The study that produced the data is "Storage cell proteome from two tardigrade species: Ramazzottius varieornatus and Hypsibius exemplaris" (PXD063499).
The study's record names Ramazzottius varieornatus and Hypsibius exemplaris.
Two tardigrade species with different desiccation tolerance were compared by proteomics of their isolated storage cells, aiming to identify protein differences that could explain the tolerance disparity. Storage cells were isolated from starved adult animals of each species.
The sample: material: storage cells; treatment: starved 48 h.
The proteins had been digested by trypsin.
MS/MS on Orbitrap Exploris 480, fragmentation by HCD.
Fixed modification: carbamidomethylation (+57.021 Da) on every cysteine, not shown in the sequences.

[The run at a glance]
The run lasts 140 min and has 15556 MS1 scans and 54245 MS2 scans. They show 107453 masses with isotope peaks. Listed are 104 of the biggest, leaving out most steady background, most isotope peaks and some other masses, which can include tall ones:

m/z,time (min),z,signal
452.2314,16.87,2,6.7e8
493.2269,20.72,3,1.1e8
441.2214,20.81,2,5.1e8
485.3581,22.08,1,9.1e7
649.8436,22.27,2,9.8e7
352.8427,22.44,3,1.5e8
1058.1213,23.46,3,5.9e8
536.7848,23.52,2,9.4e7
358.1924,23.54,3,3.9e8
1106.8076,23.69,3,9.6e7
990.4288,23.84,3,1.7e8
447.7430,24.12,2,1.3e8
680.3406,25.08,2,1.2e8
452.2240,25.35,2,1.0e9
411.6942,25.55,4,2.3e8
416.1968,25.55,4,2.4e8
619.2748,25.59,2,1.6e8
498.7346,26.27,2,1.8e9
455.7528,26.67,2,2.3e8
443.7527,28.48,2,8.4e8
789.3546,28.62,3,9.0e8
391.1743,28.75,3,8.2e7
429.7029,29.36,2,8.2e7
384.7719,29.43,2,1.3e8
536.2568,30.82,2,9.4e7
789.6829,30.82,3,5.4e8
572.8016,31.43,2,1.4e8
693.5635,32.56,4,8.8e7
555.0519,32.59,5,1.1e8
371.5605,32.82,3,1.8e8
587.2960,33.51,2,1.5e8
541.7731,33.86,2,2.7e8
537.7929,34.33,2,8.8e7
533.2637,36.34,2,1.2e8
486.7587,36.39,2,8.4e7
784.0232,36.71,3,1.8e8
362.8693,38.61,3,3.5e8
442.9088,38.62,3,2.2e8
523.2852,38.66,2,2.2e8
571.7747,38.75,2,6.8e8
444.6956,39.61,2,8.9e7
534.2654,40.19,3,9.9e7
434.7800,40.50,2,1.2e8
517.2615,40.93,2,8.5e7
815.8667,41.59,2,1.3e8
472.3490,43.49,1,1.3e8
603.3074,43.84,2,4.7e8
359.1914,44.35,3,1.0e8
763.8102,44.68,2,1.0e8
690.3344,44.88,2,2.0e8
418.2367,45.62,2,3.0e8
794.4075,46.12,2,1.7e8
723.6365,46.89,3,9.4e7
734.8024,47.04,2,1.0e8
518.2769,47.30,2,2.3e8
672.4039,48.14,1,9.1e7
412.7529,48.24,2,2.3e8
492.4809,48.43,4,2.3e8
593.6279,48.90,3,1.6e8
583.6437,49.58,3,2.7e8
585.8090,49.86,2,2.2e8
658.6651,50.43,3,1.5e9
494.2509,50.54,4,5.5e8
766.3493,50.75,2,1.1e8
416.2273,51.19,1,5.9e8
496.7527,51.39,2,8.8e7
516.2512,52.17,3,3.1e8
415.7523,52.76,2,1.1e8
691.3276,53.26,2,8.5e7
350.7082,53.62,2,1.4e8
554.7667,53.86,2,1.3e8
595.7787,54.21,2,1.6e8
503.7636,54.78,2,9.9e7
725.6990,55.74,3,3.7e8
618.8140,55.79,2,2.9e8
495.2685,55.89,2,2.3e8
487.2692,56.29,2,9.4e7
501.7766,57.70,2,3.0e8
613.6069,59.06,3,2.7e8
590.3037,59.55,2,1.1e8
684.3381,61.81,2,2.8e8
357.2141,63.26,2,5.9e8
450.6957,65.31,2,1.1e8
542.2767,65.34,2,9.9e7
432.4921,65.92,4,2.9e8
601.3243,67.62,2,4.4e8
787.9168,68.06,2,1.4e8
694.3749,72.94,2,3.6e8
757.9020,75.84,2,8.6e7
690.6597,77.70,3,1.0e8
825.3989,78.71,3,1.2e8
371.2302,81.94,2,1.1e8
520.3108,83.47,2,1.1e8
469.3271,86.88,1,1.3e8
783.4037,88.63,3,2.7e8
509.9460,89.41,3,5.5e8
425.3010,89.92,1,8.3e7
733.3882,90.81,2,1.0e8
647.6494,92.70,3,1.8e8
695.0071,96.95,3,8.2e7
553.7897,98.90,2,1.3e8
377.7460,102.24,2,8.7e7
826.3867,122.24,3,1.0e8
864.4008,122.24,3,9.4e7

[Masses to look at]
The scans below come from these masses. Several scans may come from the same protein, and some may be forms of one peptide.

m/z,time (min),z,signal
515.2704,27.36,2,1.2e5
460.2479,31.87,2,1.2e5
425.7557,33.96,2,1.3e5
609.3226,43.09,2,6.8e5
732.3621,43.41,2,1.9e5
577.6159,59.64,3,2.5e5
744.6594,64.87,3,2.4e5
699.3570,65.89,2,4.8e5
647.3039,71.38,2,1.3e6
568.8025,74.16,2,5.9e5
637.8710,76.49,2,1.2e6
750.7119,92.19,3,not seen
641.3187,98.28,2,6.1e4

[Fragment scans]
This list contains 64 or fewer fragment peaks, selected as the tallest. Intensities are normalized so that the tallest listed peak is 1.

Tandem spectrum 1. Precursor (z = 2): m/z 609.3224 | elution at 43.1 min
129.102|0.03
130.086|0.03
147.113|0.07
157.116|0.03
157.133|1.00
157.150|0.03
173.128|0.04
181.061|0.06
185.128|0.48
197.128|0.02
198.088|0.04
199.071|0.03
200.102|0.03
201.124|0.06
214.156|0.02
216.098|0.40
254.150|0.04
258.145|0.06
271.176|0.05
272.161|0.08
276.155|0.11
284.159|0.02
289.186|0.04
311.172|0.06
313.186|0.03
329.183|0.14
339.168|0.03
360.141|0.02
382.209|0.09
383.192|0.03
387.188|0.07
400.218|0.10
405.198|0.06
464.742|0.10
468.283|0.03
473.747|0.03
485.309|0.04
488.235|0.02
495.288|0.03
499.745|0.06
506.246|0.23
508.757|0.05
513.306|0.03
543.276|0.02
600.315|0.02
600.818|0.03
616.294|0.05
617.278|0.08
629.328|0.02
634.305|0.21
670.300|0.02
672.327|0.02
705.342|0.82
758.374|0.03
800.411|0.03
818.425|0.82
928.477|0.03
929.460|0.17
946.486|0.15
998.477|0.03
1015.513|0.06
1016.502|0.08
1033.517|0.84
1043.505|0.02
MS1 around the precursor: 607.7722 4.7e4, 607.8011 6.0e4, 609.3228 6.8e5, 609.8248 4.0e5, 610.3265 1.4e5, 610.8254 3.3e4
Leading candidate: ALSQLAQTEEK
Confidence in the match: 0.99
Source protein: Sorting nexin-2 (RvY_11118-1, A0A1D1VHH7)
Peak assignments: 129.102 is y1-H2O; 130.086 is y1-NH3; 147.113 is y1; 157.133 is a2; 173.128 is internal-LS-CO; 185.128 is b2; 198.088 is internal-SQ-H2O; 200.102 is internal-AQ; 201.124 is internal-LS; 216.098 is internal-SQ; 254.150 is b3-H2O; 258.145 is y2-H2O; 272.161 is b3; 276.155 is y2; 311.172 is internal-LSQ-H2O; 313.186 is internal-QLA; 329.183 is internal-LSQ; 360.141 is internal-TEE; 382.209 is b4-H2O; 383.192 is b4-NH3; 387.188 is y3-H2O; 400.218 is b4; 405.198 is y3; 464.742 is y8-H2O^2+; 473.747 is y8^2+; 485.309 is a5; 488.235 is y4-H2O; 495.288 is b5-H2O; 506.246 is y4; 513.306 is b5; 600.315 is precursor-H2O^2+; 600.818 is precursor-H2O^2+ 13C; 616.294 is y5-H2O; 617.278 is y5-NH3; 634.305 is y5; 705.342 is y6; 800.411 is y7-H2O; 818.425 is y7; 928.477 is y8-H2O; 929.460 is y8-NH3; 946.486 is y8; 1015.513 is y9-H2O; 1033.517 is y9

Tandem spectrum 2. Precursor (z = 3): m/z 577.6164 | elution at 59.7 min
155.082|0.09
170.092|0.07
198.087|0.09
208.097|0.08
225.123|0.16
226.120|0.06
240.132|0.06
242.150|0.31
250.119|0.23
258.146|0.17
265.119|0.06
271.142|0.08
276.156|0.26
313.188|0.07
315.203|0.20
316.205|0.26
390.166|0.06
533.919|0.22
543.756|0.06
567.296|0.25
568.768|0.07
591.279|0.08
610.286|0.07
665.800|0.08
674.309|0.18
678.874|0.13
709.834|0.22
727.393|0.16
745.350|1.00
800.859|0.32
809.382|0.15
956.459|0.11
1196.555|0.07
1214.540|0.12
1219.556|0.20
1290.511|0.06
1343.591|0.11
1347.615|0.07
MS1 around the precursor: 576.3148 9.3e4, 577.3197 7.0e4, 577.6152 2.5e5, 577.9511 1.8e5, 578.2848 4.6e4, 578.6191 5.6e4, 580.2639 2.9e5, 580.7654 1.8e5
Leading candidate: IQAAQDEVREWEEK
Confidence in the match: 0.99
Source protein: Sorting nexin-2 (RvY_11118-1, A0A1D1VHH7)
Peak assignments: 225.123 is b2-NH3; 242.150 is b2; 258.146 is y2-H2O; 271.142 is internal-QAA; 276.156 is y2; 313.188 is b3; 591.279 is y4; 610.286 is y9^2+; 665.800 is y10-NH3^2+; 674.309 is y10^2+; 709.834 is y11^2+; 745.350 is y12^2+; 800.859 is y13-NH3^2+; 809.382 is y13^2+; 1219.556 is y9; 1347.615 is y10

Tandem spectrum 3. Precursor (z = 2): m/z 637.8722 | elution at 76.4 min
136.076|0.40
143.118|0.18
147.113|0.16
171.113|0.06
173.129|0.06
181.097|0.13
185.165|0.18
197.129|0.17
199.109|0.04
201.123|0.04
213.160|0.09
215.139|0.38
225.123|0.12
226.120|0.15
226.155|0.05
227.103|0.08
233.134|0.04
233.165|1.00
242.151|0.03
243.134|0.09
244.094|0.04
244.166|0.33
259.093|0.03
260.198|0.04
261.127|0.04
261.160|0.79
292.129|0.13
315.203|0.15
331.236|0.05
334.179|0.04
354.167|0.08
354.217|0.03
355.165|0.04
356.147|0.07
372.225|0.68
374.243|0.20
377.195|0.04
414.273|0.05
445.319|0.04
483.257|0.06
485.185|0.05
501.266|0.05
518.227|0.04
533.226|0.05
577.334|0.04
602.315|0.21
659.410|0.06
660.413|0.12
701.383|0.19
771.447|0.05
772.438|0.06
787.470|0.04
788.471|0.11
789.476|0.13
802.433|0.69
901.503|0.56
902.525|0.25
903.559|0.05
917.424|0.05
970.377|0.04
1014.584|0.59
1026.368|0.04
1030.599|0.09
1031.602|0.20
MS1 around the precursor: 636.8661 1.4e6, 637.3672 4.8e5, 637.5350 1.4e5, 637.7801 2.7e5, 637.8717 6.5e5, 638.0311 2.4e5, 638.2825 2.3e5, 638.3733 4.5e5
Leading candidate: FIIVTVTEPQK
Confidence in the match: 0.98
Source protein: Sorting nexin-2 (RvY_11118-1, A0A1D1VHH7)
Peak assignments: 147.113 is y1; 173.129 is internal-VT-CO; 185.165 is internal-IV-CO; 199.109 is internal-EP-CO; 201.123 is internal-VT; 213.160 is internal-IV; 226.120 is internal-PQ; 227.103 is internal-EP; 233.165 is a2; 261.160 is b2; 354.217 is y3-H2O; 372.225 is y3; 374.243 is b3; 483.257 is y4-H2O; 501.266 is y4; 602.315 is y5; 701.383 is y6; 802.433 is y7; 901.503 is y8; 1014.584 is y9

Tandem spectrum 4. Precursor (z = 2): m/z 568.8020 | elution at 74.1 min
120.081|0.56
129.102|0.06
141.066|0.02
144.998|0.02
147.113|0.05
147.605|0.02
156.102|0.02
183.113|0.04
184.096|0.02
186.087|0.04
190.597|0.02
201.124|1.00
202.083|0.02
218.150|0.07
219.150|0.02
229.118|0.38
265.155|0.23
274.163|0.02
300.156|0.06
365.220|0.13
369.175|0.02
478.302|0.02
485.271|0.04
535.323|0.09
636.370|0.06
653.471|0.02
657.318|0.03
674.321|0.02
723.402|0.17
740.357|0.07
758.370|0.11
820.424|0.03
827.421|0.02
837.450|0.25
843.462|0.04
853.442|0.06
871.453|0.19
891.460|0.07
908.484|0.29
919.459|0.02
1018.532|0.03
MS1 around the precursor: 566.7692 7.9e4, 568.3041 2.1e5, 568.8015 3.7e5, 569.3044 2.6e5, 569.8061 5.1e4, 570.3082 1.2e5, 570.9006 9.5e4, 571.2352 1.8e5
Leading candidate: DLANSTGIFAK
Confidence in the match: 0.99
Source protein: Sorting nexin-2 (RvY_11118-1, A0A1D1VHH7)
Peak assignments: 120.081 is immonium F; 129.102 is y1-H2O; 147.113 is y1; 186.087 is internal-AN; 201.124 is a2; 202.083 is internal-NS; 218.150 is y2; 229.118 is b2; 300.156 is b3; 365.220 is y3; 478.302 is y4; 535.323 is y5; 636.370 is y6; 723.402 is y7; 820.424 is y8-NH3; 837.450 is y8; 891.460 is y9-NH3; 908.484 is y9; 919.459 is b9

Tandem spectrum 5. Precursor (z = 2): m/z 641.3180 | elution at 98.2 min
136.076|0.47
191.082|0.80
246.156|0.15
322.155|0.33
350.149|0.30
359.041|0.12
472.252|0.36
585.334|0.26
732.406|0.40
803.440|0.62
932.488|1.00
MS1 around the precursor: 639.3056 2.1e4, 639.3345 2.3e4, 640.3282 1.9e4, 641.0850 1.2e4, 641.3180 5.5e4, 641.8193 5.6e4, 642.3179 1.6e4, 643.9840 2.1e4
Leading candidate: YWEAFLPEAR
Confidence in the match: 0.99
Source protein: Sorting nexin-2 (RvY_11118-1, A0A1D1VHH7)
Peak assignments: 136.076 is immonium Y; 246.156 is y2; 322.155 is a2; 350.149 is b2; 472.252 is y4; 585.334 is y5; 732.406 is y6; 803.440 is y7; 932.488 is y8

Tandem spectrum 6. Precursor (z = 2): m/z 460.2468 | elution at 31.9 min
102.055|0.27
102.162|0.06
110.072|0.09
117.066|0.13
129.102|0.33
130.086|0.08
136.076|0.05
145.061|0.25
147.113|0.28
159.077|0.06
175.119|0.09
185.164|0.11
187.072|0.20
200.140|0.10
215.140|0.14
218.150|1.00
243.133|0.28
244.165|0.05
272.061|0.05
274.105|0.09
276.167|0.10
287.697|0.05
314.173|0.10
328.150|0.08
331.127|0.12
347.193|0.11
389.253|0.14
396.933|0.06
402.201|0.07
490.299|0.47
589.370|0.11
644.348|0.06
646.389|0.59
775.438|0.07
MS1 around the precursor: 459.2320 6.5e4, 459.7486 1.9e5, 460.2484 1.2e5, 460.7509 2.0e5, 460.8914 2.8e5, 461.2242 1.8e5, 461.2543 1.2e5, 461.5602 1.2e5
Leading candidate: SGEGVTITR
Confidence in the match: 0.99
Source protein: Acid ceramidase (RvY_06066-1, A0A1D1V0T3)
Peak assignments: 102.055 is immonium E; 117.066 is a2; 145.061 is b2; 175.119 is y1; 274.105 is b3; 276.167 is y2; 331.127 is b4; 389.253 is y3; 490.299 is y4; 589.370 is y5; 646.389 is y6; 775.438 is y7

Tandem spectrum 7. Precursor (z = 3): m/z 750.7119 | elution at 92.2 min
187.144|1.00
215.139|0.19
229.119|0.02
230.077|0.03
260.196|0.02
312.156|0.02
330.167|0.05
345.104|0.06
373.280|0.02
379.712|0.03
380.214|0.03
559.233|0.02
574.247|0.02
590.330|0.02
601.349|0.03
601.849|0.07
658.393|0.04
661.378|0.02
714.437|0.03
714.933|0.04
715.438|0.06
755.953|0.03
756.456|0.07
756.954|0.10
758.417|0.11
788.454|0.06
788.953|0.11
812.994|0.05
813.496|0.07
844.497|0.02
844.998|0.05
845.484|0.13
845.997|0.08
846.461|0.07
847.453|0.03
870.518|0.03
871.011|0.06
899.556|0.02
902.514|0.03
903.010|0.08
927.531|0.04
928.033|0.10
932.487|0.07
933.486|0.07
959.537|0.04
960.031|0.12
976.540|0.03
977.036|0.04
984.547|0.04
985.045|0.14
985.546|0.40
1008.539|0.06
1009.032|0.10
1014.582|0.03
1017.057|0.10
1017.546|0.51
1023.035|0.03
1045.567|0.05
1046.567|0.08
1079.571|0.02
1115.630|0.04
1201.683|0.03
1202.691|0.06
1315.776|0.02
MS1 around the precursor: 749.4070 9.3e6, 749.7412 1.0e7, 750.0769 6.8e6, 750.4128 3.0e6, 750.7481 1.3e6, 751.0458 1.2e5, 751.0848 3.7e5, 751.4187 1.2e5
Leading candidate: unidentified

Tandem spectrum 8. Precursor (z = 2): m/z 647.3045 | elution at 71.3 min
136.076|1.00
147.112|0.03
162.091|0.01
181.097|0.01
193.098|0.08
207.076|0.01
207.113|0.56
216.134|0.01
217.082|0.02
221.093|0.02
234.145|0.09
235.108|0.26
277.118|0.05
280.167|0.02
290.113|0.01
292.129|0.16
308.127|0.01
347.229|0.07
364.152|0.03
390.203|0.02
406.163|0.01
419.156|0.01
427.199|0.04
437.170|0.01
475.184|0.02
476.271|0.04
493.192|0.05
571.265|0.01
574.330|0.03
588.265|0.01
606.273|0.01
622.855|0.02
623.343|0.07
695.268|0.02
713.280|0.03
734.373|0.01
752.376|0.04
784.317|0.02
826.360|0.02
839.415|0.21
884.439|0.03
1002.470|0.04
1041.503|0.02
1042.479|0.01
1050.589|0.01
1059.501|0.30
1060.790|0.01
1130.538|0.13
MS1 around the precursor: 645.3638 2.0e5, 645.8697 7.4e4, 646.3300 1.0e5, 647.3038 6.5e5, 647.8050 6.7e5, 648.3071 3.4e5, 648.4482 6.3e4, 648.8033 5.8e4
Leading candidate: YAGYSEFEISK
Confidence in the match: 0.99
Source protein: Methyltransferase type 11 domain-containing protein (RvY_10522-1, A0A1D1VD04)
Peak assignments: 136.076 is immonium Y; 147.112 is y1; 193.098 is internal-GY-CO; 207.113 is a2; 216.134 is y2-H2O; 217.082 is internal-SE; 221.093 is internal-GY; 234.145 is y2; 235.108 is b2; 277.118 is internal-EF; 290.113 is internal-GYS-H2O; 292.129 is b3; 308.127 is internal-GYS; 347.229 is y3; 364.152 is internal-SEF; 390.203 is internal-FEI; 406.163 is internal-EFE; 437.170 is internal-GYSE; 476.271 is y4; 493.192 is internal-SEFE; 623.343 is y5; 734.373 is y6-H2O; 752.376 is y6; 839.415 is y7; 1002.470 is y8; 1042.479 is y9-NH3; 1059.501 is y9; 1130.538 is y10

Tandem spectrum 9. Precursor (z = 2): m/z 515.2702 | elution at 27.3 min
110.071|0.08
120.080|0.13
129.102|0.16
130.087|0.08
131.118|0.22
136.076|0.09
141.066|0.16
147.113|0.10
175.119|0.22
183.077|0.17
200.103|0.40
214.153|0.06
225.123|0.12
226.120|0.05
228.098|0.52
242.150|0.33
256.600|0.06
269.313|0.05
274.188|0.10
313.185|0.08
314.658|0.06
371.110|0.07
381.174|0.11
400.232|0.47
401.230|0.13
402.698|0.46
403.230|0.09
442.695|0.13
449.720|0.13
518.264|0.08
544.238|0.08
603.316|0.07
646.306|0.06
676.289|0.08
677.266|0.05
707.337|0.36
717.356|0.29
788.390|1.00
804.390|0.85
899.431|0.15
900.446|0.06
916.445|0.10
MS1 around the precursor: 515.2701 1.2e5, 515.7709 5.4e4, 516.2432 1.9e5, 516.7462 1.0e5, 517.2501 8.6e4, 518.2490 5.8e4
Relative to scan 2, this peptide measures about 701.30 Da lighter. Shared peaks include that scan's b2 and b3. Shifted by that mass: scan 2's y9 to 518.264 (y4 here), y10 to 646.306 (y5 here).
Leading candidate: IQAAQDEVR
Confidence in the match: 0.99
Source protein: Sorting nexin-2 (RvY_11118-1, A0A1D1VHH7)
Peak assignments: 175.119 is y1; 214.153 is a2; 225.123 is b2-NH3; 242.150 is b2; 274.188 is y2; 313.185 is b3; 314.658 is y5-H2O^2+; 403.230 is y3; 449.720 is y8-H2O^2+; 518.264 is y4; 646.306 is y5; 717.356 is y6; 788.390 is y7; 899.431 is y8-NH3; 916.445 is y8

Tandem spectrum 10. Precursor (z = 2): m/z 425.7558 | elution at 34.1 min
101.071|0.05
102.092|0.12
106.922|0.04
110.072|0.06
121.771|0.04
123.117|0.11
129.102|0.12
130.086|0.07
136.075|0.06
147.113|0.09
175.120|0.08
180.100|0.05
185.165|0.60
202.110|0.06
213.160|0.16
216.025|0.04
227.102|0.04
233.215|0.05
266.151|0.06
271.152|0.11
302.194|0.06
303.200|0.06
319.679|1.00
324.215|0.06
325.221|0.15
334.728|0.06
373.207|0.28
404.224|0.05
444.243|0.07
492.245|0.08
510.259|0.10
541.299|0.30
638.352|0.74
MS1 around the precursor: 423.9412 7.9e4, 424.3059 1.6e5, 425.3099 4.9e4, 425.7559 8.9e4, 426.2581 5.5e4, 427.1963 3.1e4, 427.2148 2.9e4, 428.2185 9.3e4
Leading candidate: LVPPAPEK
Confidence in the match: 0.95
Source protein: Sorting nexin-2 (RvY_11118-1, A0A1D1VHH7)
Peak assignments: 129.102 is y1-H2O; 130.086 is y1-NH3; 147.113 is y1; 185.165 is a2; 213.160 is b2; 227.102 is internal-PE; 266.151 is internal-PPA; 271.152 is y5^2+; 319.679 is y6^2+; 373.207 is y3; 444.243 is y4; 492.245 is internal-PPAPE; 541.299 is y5; 638.352 is y6

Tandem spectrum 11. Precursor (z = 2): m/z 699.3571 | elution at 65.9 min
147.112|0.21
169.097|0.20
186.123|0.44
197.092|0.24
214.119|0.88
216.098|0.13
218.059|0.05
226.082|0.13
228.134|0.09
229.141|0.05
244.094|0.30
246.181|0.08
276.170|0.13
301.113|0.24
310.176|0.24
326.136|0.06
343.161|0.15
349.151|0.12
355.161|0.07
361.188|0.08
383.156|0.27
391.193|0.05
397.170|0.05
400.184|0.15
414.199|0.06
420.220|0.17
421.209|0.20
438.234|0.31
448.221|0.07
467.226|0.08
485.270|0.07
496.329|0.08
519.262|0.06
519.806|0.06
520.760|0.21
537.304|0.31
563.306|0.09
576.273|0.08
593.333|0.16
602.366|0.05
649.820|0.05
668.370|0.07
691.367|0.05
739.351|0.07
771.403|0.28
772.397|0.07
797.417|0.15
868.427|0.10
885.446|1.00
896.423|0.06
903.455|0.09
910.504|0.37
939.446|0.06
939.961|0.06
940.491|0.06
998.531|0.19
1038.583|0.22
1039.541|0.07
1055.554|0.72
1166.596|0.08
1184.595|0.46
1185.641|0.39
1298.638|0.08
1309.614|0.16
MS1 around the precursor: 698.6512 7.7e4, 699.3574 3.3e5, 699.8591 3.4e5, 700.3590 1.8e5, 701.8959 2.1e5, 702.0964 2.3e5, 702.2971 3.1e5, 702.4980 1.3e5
Leading candidate: VNEGINAYVQYK
Confidence in the match: 0.99
Source protein: Sorting nexin-2 (RvY_11118-1, A0A1D1VHH7)
Peak assignments: 147.112 is y1; 186.123 is a2; 197.092 is b2-NH3; 214.119 is b2; 216.098 is internal-NE-CO; 226.082 is internal-NE-H2O; 228.134 is internal-IN; 244.094 is internal-NE; 301.113 is internal-NEG; 310.176 is y2; 326.136 is b3-NH3; 343.161 is b3; 349.151 is internal-NAY; 383.156 is b4-NH3; 400.184 is b4; 414.199 is internal-NEGI; 421.209 is y3-NH3; 438.234 is y3; 448.221 is internal-NAYV; 537.304 is y4; 649.820 is y11^2+; 771.403 is y6; 868.427 is y7-NH3; 885.446 is y7; 998.531 is y8; 1055.554 is y9; 1184.595 is y10; 1298.638 is y11

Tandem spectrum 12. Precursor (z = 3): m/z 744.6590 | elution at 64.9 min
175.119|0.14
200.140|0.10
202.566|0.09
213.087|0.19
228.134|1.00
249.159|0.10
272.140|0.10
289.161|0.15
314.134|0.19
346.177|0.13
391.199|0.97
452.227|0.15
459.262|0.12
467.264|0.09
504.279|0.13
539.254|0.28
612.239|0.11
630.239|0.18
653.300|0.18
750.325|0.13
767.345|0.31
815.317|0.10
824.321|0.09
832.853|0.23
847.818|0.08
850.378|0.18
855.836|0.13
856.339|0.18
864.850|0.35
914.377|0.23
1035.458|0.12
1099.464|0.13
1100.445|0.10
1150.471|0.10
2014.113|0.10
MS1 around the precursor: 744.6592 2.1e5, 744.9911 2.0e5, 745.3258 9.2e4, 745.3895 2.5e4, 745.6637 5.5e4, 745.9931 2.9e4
Leading candidate: INYLPDTSGGDGQM[Oxidation]NNSYNR
Confidence in the match: 0.99
Source protein: Sorting nexin-2 (RvY_11118-1, A0A1D1VHH7)
Peak assignments: 175.119 is y1; 200.140 is a2; 213.087 is internal-PD; 228.134 is b2; 272.140 is y2-NH3; 289.161 is y2; 314.134 is internal-PDT; 391.199 is b3; 452.227 is y3; 504.279 is b4; 539.254 is y4; 653.300 is y5; 750.325 is y6-NH3; 767.345 is y6; 832.853 is y16-CH4SO^2+; 850.378 is y7-CH4SO; 855.836 is y16-H2O^2+; 856.339 is y16-NH3^2+; 864.850 is y16^2+; 914.377 is y7; 1035.458 is y9-CH4SO; 1099.464 is y9

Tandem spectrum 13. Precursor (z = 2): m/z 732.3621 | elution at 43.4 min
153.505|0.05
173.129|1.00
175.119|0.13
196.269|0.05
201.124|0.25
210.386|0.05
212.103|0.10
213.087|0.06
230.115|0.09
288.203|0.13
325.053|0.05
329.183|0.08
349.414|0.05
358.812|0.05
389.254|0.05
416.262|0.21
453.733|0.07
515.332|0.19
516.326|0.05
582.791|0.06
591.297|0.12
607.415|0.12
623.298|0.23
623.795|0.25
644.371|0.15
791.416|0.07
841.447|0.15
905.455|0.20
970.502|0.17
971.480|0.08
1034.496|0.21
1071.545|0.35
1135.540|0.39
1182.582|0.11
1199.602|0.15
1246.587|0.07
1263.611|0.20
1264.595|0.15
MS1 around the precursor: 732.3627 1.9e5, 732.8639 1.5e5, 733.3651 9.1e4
Leading candidate: TVQTENM[Oxidation]EVQLR
Confidence in the match: 0.99
Source protein: Sorting nexin-2 (RvY_11118-1, A0A1D1VHH7)
Peak assignments: 173.129 is a2; 175.119 is y1; 201.124 is b2; 212.103 is internal-QT-H2O; 230.115 is internal-QT; 288.203 is y2; 329.183 is b3; 416.262 is y3; 515.332 is y4; 623.298 is y10-H2O^2+; 623.795 is y10-NH3^2+; 644.371 is y5; 791.416 is y6; 905.455 is y7; 970.502 is y8-CH4SO; 1034.496 is y8; 1071.545 is y9-CH4SO; 1135.540 is y9; 1199.602 is y10-CH4SO; 1246.587 is y10-NH3; 1263.611 is y10

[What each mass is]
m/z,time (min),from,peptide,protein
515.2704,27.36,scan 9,IQAAQDEVR,Sorting nexin-2 (A0A1D1VHH7)
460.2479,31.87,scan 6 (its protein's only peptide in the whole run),SGEGVTITR,Acid ceramidase (A0A1D1V0T3) (rests on one peptide)
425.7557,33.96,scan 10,LVPPAPEK,Sorting nexin-2 (A0A1D1VHH7)
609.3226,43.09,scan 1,ALSQLAQTEEK,Sorting nexin-2 (A0A1D1VHH7)
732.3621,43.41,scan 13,TVQTENM[Oxidation]EVQLR,Sorting nexin-2 (A0A1D1VHH7)
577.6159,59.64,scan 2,IQAAQDEVREWEEK,Sorting nexin-2 (A0A1D1VHH7)
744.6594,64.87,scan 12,INYLPDTSGGDGQM[Oxidation]NNSYNR,Sorting nexin-2 (A0A1D1VHH7)
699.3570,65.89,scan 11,VNEGINAYVQYK,Sorting nexin-2 (A0A1D1VHH7)
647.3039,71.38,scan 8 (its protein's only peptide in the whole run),YAGYSEFEISK,Methyltransferase type 11 domain-containing protein (A0A1D1VD04) (rests on one peptide)
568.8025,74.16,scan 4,DLANSTGIFAK,Sorting nexin-2 (A0A1D1VHH7)
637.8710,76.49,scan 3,FIIVTVTEPQK,Sorting nexin-2 (A0A1D1VHH7)
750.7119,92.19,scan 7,unassigned,-
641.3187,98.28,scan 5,YWEAFLPEAR,Sorting nexin-2 (A0A1D1VHH7)

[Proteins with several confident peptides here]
- Scans 1, 2, 3, 4, 5, 9, 10, 11, 12 and 13: 10 peptides of Sorting nexin-2 (RvY_11118-1, A0A1D1VHH7). These scans cover residues 93-112, 127-149, 190-197, 300-311, 326-336, 353-363, 433-446 and 497-506 of its 511 residues.